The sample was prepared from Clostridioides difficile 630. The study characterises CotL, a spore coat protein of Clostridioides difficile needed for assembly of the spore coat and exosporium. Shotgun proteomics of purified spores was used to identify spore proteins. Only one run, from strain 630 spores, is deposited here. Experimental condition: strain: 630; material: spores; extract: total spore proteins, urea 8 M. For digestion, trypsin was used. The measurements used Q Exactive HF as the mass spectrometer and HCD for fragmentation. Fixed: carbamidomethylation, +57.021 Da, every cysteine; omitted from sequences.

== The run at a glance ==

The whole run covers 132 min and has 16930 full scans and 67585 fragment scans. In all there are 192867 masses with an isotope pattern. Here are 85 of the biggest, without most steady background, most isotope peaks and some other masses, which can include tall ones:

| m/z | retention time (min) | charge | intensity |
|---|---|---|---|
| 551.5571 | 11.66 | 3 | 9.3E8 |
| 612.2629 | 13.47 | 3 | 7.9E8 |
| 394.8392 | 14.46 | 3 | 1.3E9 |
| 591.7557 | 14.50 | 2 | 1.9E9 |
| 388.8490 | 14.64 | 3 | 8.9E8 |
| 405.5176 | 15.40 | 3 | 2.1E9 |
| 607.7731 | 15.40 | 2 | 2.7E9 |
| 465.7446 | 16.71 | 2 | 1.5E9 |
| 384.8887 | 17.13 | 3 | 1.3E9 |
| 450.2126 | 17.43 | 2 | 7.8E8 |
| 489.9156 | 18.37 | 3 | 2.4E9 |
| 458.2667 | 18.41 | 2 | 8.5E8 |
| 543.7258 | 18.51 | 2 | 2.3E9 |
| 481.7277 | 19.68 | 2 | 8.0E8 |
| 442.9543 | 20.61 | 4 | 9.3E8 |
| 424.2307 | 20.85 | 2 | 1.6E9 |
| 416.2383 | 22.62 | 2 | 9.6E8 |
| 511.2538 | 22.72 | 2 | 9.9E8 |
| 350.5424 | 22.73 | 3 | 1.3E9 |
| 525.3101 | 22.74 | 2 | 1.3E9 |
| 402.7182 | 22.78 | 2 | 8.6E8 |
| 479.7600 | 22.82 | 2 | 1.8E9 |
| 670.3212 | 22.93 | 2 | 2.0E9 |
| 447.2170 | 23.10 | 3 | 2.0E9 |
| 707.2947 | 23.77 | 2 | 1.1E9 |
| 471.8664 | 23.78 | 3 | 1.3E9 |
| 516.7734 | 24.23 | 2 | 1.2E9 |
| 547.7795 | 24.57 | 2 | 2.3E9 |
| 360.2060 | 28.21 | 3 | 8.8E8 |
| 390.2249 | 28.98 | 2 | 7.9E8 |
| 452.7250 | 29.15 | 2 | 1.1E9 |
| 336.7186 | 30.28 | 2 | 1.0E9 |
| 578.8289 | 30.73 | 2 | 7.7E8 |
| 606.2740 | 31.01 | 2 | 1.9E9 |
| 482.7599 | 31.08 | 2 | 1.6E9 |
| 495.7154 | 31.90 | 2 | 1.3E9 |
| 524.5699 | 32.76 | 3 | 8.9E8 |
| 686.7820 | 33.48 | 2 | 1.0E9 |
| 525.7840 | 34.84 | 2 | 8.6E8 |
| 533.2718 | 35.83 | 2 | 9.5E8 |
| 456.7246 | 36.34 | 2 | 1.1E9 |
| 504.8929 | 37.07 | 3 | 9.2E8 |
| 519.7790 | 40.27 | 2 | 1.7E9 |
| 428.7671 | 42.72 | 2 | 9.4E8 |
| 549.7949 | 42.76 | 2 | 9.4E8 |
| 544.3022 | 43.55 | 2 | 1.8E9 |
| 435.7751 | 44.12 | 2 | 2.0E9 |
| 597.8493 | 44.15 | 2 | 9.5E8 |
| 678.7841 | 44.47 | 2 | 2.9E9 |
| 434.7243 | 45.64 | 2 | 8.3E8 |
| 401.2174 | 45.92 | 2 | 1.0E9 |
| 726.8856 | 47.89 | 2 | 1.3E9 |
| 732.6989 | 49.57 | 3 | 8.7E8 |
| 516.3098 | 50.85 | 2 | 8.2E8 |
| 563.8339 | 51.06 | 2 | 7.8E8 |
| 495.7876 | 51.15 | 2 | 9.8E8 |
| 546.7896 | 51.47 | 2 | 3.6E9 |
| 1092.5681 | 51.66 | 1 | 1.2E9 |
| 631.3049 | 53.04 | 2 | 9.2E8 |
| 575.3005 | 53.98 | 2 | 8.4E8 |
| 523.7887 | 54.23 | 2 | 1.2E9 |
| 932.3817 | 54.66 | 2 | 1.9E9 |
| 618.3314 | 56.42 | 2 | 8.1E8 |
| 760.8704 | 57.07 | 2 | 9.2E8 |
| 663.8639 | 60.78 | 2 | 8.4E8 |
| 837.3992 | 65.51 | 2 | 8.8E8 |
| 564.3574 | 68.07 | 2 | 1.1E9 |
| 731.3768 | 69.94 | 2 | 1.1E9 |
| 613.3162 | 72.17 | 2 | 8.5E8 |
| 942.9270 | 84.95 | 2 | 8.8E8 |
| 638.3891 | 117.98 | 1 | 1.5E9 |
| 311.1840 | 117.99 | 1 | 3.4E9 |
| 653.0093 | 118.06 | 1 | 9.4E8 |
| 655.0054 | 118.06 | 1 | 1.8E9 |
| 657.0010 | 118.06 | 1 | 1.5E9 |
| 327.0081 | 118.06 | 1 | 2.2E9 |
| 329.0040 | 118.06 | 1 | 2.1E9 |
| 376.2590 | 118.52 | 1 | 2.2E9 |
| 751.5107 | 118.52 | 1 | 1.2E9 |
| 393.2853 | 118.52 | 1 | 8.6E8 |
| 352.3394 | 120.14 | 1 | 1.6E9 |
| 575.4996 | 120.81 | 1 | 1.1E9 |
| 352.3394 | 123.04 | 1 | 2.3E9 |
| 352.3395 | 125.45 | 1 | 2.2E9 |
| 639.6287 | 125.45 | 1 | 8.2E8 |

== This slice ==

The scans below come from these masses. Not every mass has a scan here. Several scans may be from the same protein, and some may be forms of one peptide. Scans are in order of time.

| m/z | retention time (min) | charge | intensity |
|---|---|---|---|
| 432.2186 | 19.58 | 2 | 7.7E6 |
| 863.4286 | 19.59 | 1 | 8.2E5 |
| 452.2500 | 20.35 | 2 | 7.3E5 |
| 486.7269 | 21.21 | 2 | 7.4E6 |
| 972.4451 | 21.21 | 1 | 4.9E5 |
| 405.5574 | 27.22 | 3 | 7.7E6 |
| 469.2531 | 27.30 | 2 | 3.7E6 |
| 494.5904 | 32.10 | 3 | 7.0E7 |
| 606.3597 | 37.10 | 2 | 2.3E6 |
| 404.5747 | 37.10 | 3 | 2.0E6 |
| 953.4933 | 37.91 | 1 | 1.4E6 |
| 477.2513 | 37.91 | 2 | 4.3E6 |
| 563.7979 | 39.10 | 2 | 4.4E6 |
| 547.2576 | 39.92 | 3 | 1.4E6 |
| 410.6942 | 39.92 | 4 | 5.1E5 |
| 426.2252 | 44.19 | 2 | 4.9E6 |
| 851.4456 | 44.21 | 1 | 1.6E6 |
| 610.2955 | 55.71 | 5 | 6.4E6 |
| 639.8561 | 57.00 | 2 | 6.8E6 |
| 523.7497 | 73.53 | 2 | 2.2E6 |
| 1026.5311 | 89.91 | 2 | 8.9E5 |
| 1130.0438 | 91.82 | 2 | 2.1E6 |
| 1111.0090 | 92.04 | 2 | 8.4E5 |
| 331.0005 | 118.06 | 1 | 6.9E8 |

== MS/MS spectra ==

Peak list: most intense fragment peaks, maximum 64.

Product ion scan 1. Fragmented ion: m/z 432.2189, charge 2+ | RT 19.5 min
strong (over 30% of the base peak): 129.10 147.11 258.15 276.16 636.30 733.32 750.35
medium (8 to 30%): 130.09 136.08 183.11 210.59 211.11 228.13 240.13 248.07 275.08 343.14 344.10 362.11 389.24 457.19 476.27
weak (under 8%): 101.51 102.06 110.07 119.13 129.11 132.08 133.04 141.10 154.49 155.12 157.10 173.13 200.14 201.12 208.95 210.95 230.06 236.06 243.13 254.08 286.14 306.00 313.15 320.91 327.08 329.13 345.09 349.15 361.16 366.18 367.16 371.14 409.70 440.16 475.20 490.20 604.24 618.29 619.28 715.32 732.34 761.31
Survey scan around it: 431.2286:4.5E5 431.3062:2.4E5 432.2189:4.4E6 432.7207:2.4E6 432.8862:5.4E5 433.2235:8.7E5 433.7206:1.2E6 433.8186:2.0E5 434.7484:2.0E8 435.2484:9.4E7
Proposed sequence: INCSIEK (confidence 99%)
Assignments:
102.06	imm E
129.10	y1-H2O
130.09	y1-NH3
133.04	imm C(cam)
147.11	y1
173.13	int. SI-CO
183.11	int. SI-H2O
200.14	a2
201.12	int. SI
211.11	b2-NH3
228.13	b2
230.06	int. CS-H2O
243.13	int. IE
248.07	int. CS
258.15	y2-H2O
275.08	int. NC
276.16	y2
343.14	int. CSI-H2O
344.10	int. NCS-H2O
361.16	int. CSI
362.11	int. NCS
367.16	y6-NH3^2+
371.14	b3-NH3
389.24	y3
457.19	b4-H2O
475.20	b4
476.27	y4
490.20	int. CSIE
618.29	y5-H2O
636.30	y5
733.32	y6-NH3
750.35	y6

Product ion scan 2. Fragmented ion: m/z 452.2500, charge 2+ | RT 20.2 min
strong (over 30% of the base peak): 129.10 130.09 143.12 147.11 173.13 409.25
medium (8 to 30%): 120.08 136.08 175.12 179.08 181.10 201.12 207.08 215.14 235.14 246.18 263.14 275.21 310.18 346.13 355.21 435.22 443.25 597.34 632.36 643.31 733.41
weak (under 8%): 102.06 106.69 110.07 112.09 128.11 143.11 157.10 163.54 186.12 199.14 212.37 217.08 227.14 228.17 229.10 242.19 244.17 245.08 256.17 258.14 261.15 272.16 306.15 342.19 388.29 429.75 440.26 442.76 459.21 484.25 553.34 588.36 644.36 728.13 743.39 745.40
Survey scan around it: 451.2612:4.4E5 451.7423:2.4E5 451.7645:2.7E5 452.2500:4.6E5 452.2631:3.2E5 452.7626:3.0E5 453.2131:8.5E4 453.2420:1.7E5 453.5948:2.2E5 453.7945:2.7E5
Proposed sequence: unidentified

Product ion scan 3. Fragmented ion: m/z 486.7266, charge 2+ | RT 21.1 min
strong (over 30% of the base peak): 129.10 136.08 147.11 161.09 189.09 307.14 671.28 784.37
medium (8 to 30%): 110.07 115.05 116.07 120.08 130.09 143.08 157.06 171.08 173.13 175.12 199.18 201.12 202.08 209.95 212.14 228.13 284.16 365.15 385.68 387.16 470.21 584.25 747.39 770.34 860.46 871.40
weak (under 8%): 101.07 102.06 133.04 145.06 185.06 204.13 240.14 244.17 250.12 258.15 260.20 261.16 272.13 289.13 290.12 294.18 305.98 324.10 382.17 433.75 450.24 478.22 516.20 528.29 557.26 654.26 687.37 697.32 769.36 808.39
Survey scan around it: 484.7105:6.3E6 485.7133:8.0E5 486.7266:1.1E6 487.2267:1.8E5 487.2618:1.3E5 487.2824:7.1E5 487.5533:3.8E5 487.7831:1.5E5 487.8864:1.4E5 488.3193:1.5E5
Proposed sequence: TSISNYCK (confidence 99%)
Assignments:
129.10	y1-H2O
130.09	y1-NH3
133.04	imm C(cam)
136.08	imm Y
147.11	y1
161.09	a2
171.08	b2-H2O
173.13	int. SI-CO
189.09	b2
201.12	int. SI
202.08	int. SN
284.16	b3-H2O
289.13	y2-H2O
290.12	y2-NH3
307.14	y2
324.10	int. YC
365.15	int. SNY
470.21	y3
584.25	y4
654.26	y5-NH3
671.28	y5
784.37	y6
871.40	y7

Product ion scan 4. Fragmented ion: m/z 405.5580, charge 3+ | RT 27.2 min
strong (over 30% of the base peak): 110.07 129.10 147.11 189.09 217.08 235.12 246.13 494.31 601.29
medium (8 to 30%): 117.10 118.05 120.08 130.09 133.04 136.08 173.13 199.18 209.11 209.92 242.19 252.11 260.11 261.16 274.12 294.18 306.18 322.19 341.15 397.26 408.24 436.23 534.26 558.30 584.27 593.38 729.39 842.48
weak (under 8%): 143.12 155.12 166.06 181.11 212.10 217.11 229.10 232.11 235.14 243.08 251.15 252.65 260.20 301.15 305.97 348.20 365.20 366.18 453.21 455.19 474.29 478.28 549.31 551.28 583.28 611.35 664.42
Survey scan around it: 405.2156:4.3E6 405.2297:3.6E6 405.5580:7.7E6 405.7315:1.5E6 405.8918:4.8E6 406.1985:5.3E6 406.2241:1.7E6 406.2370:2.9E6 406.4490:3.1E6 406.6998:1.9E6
Proposed sequence: VCILKPNENK (confidence 99%)
Assignments:
129.10	y1-H2O
130.09	y1-NH3
133.04	imm C(cam)
147.11	y1
232.11	a2
260.11	b2
261.16	y2
301.15	y5^2+
341.15	int. PNE
365.20	y6^2+
455.19	int. PNEN
478.28	y8^2+
558.30	y9^2+
583.28	y5-H2O
584.27	y5-NH3
601.29	y5
729.39	y6
842.48	y7

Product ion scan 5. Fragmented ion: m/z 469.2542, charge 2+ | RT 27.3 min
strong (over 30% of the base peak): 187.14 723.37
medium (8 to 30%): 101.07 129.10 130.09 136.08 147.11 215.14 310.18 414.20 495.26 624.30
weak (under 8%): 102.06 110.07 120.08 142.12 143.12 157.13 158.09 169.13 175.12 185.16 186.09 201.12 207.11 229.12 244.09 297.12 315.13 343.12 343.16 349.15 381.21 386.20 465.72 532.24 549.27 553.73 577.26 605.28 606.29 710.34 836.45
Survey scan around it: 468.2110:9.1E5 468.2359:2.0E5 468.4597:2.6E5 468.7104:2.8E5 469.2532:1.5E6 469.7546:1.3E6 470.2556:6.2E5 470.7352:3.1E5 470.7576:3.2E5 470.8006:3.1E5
Proposed sequence: TIVENAYK (confidence 99%)
Assignments:
102.06	imm E
129.10	y1-H2O
130.09	y1-NH3
136.08	imm Y
147.11	y1
158.09	int. NA-CO
186.09	int. NA
187.14	a2
201.12	int. VE-CO
215.14	b2
229.12	int. VE
244.09	int. EN
297.12	int. ENA-H2O
310.18	y2
315.13	int. ENA
343.16	int. VEN
349.15	int. NAY
381.21	y3
414.20	int. VENA
495.26	y4
606.29	y5-H2O
624.30	y5
723.37	y6
836.45	y7

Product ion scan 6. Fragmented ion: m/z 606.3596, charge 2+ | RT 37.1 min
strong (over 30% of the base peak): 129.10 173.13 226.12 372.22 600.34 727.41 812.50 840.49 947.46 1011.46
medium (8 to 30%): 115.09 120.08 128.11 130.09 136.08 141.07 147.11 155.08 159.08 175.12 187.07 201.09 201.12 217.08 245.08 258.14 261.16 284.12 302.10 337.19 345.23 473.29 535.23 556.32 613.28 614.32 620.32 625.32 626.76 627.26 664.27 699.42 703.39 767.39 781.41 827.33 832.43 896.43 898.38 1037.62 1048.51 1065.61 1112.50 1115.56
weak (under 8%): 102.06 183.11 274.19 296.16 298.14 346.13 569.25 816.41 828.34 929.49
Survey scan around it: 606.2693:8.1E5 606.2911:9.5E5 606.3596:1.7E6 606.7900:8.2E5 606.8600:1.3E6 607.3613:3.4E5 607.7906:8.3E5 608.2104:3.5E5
Proposed sequence: SLREQLLPQK (confidence 99%)
Assignments:
102.06	imm E
129.10	y1-H2O
130.09	y1-NH3
147.11	y1
173.13	a2
183.11	b2-H2O
201.12	b2
258.14	y2-NH3
372.22	y3
614.32	b5
699.42	a6
727.41	b6
812.50	a7
840.49	b7
1065.61	b9
Apparently also in the isolation window: VTDEFM[Oxidation]QAVR (2+), giving y1 175.12, y2 274.19, y3 345.23, y4 473.29, y5 620.32, y6 767.39, y7 896.43, y8 1011.46

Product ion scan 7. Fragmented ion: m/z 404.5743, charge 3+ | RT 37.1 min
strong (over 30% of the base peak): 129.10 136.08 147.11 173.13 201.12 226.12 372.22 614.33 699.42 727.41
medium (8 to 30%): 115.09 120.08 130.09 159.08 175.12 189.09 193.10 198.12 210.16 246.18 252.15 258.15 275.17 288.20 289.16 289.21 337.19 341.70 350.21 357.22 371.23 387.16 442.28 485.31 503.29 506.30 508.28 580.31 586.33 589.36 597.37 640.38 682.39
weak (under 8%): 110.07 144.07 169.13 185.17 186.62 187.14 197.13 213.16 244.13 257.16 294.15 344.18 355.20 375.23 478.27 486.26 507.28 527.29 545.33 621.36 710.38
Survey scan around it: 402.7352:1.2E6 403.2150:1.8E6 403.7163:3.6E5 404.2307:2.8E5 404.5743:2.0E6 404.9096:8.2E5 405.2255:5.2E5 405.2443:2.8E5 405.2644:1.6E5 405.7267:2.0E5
The same neutral mass as scan 6, in a different charge state and at about the same time. Recurring here: that scan's b2, b5, b6, y1 and y3.
Proposed sequence: SLREQLLPQK (confidence 99%)
Assignments:
129.10	y1-H2O
130.09	y1-NH3
147.11	y1
173.13	a2
186.62	y3^2+
198.12	int. PQ-CO
201.12	b2
226.12	int. PQ
257.16	y2-H2O
258.15	y2-NH3
275.17	y2
355.20	y3-NH3
357.22	b3
372.22	y3
485.31	y4
506.30	y8^2+
527.29	int. LREQ
586.33	a5
614.33	b5
699.42	a6
710.38	b6-NH3
727.41	b6

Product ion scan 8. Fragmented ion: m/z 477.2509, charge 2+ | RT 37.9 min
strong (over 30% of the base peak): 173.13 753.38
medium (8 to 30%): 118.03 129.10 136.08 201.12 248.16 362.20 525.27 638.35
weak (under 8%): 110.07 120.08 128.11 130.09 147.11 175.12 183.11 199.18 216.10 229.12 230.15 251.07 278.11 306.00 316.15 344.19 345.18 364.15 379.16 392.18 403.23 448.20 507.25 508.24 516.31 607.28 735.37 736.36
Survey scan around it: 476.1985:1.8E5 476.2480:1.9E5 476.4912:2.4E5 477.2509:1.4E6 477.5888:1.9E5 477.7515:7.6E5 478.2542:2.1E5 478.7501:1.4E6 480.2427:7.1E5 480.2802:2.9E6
Proposed sequence: SLDIYNTK (confidence 99%)
Assignments:
129.10	y1-H2O
130.09	y1-NH3
136.08	imm Y
147.11	y1
173.13	a2
183.11	b2-H2O
201.12	b2
216.10	int. NT
229.12	int. LD
230.15	y2-H2O
248.16	y2
278.11	int. YN
316.15	b3
344.19	y3-H2O
345.18	y3-NH3
362.20	y3
379.16	int. YNT
392.18	int. DIY
507.25	y4-H2O
508.24	y4-NH3
525.27	y4
638.35	y5
735.37	y6-H2O
753.38	y6

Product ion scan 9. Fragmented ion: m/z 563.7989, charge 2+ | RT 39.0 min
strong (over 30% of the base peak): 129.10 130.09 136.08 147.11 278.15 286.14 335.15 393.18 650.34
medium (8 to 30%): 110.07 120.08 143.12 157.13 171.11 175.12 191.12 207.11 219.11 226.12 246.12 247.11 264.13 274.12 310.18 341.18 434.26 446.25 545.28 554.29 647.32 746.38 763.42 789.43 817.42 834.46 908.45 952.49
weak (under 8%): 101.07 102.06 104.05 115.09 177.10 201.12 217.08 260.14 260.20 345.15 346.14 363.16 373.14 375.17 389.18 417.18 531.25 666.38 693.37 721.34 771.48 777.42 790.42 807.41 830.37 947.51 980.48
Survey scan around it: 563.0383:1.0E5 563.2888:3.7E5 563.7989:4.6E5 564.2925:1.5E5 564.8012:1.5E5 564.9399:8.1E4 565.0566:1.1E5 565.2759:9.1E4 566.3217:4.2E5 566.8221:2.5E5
Proposed sequence: QYAISESSLK picked at isotope +1 (confidence 90%)
Assignments:
101.07	a1
102.06	imm E
129.10	y1-H2O
130.09	y1-NH3
136.08	imm Y
147.11	y1
260.20	y2
264.13	a2
274.12	b2-H2O
345.15	b3-H2O
346.14	b3-NH3
363.16	b3
434.26	y4
554.29	parent-H2O^2+
650.34	y6
763.42	y7
817.42	y8-NH3
834.46	y8
980.48	y9-NH3

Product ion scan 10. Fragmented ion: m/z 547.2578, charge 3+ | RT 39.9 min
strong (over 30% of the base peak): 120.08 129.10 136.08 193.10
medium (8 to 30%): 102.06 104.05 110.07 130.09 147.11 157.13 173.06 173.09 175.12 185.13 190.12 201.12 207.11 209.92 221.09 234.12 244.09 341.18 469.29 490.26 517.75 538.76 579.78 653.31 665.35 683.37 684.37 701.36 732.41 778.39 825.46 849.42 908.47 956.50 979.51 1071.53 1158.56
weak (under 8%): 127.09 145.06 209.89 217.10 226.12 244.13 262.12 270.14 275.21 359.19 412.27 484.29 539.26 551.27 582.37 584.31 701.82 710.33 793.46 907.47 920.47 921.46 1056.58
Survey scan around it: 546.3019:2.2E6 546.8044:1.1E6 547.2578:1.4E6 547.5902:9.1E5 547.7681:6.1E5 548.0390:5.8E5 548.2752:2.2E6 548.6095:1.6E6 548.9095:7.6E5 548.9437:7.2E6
Proposed sequence: GYNFSDMNELGHKK (confidence 99%)
Assignments:
102.06	imm E
104.05	imm M
110.07	imm H
120.08	imm F
129.10	y1-H2O
130.09	y1-NH3
136.08	imm Y
147.11	y1
193.10	a2
221.09	b2
234.12	int. NF-CO
244.09	int. NE
262.12	int. NF
275.21	y2
412.27	y3
469.29	y4
579.78	y10^2+
582.37	y5
653.31	y11^2+
701.82	y12-NH3^2+
710.33	y12^2+
825.46	y7
956.50	y8
1071.53	y9
1158.56	y10

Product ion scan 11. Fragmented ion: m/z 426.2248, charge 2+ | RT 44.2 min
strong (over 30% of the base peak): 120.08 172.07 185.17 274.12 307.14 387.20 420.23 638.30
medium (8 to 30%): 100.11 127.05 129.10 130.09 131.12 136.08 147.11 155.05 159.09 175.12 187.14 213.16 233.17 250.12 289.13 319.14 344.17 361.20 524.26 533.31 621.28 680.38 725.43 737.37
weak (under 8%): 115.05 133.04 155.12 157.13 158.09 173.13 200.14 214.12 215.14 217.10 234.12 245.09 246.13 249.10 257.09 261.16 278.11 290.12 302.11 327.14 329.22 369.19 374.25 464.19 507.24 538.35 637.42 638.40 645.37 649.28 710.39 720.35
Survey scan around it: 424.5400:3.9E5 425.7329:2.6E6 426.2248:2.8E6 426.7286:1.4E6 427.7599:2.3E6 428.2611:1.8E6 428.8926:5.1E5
Proposed sequence: GNFILCK (confidence 99%)
Assignments:
120.08	imm F
129.10	y1-H2O
130.09	y1-NH3
133.04	imm C(cam)
147.11	y1
155.05	b2-NH3
172.07	b2
289.13	y2-H2O
290.12	y2-NH3
302.11	b3-NH3
307.14	y2
319.14	b3
374.25	int. FIL
387.20	int. ILC
420.23	y3
533.31	y4
680.38	y5

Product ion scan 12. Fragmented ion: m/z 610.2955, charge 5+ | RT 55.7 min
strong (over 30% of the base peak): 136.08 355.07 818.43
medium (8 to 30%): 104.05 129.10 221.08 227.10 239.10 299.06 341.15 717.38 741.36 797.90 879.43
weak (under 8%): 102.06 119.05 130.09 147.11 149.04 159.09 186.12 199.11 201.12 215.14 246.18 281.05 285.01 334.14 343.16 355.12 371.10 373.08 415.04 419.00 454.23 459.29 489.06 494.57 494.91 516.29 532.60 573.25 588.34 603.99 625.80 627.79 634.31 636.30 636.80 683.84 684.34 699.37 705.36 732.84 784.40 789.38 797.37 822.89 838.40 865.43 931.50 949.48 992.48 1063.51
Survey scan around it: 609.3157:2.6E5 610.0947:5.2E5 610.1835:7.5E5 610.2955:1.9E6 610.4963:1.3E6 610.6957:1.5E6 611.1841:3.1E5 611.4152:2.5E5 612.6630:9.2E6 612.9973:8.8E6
Proposed sequence: unassigned

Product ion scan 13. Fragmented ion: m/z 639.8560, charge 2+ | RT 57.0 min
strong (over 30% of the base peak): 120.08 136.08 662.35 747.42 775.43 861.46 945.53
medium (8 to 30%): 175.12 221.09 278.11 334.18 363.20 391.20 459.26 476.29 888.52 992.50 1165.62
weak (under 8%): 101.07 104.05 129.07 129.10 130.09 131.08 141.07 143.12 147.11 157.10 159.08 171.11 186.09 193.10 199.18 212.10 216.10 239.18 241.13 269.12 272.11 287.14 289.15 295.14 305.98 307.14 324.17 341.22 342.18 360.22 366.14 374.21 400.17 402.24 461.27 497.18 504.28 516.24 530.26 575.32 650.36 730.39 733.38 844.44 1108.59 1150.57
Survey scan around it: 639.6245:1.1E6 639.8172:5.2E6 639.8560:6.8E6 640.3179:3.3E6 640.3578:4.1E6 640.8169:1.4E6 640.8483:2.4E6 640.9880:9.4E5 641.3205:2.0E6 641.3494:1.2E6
Proposed sequence: LGYGLISNTNVK (confidence 99%)
Assignments:
129.10	y1-H2O
130.09	y1-NH3
136.08	imm Y
143.12	a2
147.11	y1
171.11	b2
193.10	int. GY-CO
216.10	int. NT
221.09	int. GY
278.11	int. GYG
334.18	b3
360.22	y3
363.20	a4
391.20	b4
461.27	y4
476.29	a5
504.28	b5
575.32	y5
662.35	y6
775.43	y7
888.52	y8
945.53	y9
1108.59	y10
1165.62	y11
Apparently also in the isolation window: GAGTMNPNTFLR (2+), giving b2 129.07, y1 175.12, b3 186.09, b4 287.14, y5 650.36, y6 747.42, y7 861.46, y8 992.50, y10 1150.57

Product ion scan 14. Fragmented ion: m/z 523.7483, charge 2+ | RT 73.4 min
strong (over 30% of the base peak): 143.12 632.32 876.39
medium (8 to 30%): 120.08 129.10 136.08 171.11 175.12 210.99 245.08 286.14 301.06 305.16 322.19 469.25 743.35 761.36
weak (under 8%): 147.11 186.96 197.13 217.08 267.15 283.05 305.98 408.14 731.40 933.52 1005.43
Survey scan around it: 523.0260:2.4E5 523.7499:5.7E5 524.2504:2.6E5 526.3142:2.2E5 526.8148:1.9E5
Proposed sequence: GLDEYFFR (confidence 99%)
Assignments:
120.08	imm F
136.08	imm Y
143.12	a2
171.11	b2
175.12	y1
217.08	int. DE-CO
245.08	int. DE
286.14	b3
305.16	y2-NH3
322.19	y2
408.14	int. DEY
469.25	y3
632.32	y4
743.35	y5-H2O
761.36	y5
876.39	y6

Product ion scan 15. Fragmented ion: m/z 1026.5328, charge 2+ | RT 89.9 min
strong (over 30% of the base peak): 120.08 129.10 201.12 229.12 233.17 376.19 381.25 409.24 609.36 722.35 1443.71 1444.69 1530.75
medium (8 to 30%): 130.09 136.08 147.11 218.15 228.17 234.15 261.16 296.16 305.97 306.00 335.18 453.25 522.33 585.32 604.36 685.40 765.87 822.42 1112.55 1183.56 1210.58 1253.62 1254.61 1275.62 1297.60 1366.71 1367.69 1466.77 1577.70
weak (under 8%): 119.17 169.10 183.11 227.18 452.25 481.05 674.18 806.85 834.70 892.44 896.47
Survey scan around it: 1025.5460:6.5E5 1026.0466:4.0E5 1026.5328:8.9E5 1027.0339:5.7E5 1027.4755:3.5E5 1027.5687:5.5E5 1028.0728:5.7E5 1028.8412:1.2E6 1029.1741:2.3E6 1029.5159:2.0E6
Proposed sequence: [Gln->pyro-Glu]-QALLLSPAYSEYEKELSK (confidence 99%)
Assignments:
129.10	y1-H2O
130.09	y1-NH3
136.08	imm Y
147.11	y1
169.10	int. PA
183.11	int. LS-H2O
201.12	int. LS
227.18	int. LL
234.15	y2
296.16	b3
409.24	b4
522.33	b5
604.36	y5
609.36	b6
722.35	y12^2+
765.87	y13^2+
822.42	y14^2+
896.47	y7
1112.55	y9
1275.62	y10
1443.71	y12
1530.75	y13

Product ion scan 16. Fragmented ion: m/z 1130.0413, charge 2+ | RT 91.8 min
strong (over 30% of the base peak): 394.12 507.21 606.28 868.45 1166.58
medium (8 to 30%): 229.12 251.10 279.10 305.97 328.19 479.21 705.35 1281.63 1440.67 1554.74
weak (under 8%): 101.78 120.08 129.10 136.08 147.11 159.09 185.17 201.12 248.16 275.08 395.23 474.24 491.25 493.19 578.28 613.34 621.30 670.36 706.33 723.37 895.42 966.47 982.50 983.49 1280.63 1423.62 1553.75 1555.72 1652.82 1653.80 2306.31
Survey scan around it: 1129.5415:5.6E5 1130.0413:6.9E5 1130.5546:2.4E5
Proposed sequence: DYDLVVICNPSNPTGFAFTK picked at isotope +1 (confidence 99%)
Assignments:
120.08	imm F
129.10	y1-H2O
136.08	imm Y
147.11	y1
201.12	int. DL-CO
229.12	int. DL
248.16	y2
251.10	a2
275.08	int. CN
279.10	b2
328.19	int. DLV
394.12	b3
395.23	y3
474.24	int. PTGFA
479.21	a4
491.25	int. YDLV
507.21	b4
578.28	a5
606.28	b5
613.34	y5
621.30	int. PTGFAF
670.36	y6
705.35	b6
868.45	y8
982.50	y9
1166.58	y11
1280.63	y12
1281.63	y12 isotope
1423.62	y13-NH3
1440.67	y13
1553.75	y14
1652.82	y15

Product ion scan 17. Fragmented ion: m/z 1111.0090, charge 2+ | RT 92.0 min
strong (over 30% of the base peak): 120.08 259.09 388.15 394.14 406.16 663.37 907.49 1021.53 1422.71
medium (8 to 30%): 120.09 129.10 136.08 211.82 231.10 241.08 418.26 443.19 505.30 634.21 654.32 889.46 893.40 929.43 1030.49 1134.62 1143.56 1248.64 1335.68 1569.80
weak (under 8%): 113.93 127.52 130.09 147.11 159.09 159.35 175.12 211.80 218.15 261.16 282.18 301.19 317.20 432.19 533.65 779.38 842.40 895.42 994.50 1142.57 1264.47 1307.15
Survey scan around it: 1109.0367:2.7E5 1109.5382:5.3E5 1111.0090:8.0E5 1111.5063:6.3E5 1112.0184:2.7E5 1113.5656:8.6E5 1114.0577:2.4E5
Proposed sequence: EEFMDFSSNINPFGTSSLAK (confidence 99%)
Assignments:
120.08	imm F
129.10	y1-H2O
130.09	y1-NH3
147.11	y1
218.15	y2
231.10	a2
241.08	b2-H2O
259.09	b2
388.15	b3-H2O
394.14	int. FMD
406.16	b3
418.26	y4
505.30	y5
634.21	b5-H2O
663.37	y7
907.49	y9
1021.53	y10
1134.62	y11
1248.64	y12
1335.68	y13
1422.71	y14
1569.80	y15

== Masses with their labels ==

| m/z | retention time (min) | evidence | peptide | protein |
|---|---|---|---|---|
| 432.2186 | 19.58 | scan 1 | INCSIEK | Threonine-phosphate decarboxylase (Q183C6) |
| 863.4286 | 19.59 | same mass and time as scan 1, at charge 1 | INCSIEK | Threonine-phosphate decarboxylase (Q183C6) |
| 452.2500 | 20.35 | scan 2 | unlabelled | - |
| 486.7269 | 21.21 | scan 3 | TSISNYCK | Threonine-phosphate decarboxylase (Q183C6) |
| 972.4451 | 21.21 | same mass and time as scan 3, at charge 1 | TSISNYCK | Threonine-phosphate decarboxylase (Q183C6) |
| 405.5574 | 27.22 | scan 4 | VCILKPNENK | Threonine-phosphate decarboxylase (Q183C6) |
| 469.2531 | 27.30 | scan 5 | TIVENAYK | Transcriptional regulator, AraC family Tn1549-like, CTn2-Orf23 (Q188L4) |
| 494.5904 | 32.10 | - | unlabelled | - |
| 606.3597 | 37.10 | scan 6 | SLREQLLPQK | Threonine-phosphate decarboxylase (Q183C6) |
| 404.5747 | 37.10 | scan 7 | SLREQLLPQK | Threonine-phosphate decarboxylase (Q183C6) |
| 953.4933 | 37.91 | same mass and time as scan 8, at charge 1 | SLDIYNTK | Threonine-phosphate decarboxylase (Q183C6) |
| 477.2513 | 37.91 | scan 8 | SLDIYNTK | Threonine-phosphate decarboxylase (Q183C6) |
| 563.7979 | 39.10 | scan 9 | QYAISESSLK picked at isotope +1 | Transcriptional regulator, AraC family Tn1549-like, CTn2-Orf23 (Q188L4) |
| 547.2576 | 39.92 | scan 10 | GYNFSDMNELGHKK | Transcriptional regulator, AraC family Tn1549-like, CTn2-Orf23 (Q188L4) |
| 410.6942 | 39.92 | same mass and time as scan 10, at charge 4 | GYNFSDMNELGHKK | Transcriptional regulator, AraC family Tn1549-like, CTn2-Orf23 (Q188L4) |
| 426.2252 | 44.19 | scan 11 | GNFILCK | Threonine-phosphate decarboxylase (Q183C6) |
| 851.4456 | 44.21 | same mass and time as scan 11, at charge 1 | GNFILCK | Threonine-phosphate decarboxylase (Q183C6) |
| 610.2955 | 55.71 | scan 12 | unlabelled | - |
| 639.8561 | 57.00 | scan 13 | LGYGLISNTNVK | Threonine-phosphate decarboxylase (Q183C6) |
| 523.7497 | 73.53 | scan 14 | GLDEYFFR | Threonine-phosphate decarboxylase (Q183C6) |
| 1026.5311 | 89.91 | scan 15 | [Gln->pyro-Glu]-QALLLSPAYSEYEKELSK | Threonine-phosphate decarboxylase (Q183C6) |
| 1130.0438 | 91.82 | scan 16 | DYDLVVICNPSNPTGFAFTK picked at isotope +1 | Threonine-phosphate decarboxylase (Q183C6) |
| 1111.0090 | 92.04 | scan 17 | EEFMDFSSNINPFGTSSLAK | Threonine-phosphate decarboxylase (Q183C6) |
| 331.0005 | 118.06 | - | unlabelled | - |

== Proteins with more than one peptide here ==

- Scans 1, 3, 4, 6, 7, 8, 11, 13, 14, 15, 16 and 17: 11 peptides of Threonine-phosphate decarboxylase (CD630_26920, Q183C6). These scans cover residues 21-40, 63-70, 97-121, 145-164, 222-233, 286-300, 310-319 and 330-347 of its 358 residues.
- Scans 5, 9 and 10: 3 peptides of Transcriptional regulator, AraC family Tn1549-like, CTn2-Orf23 (CD630_04280, Q188L4). These scans cover residues 5-26 and 242-251 of its 322 residues.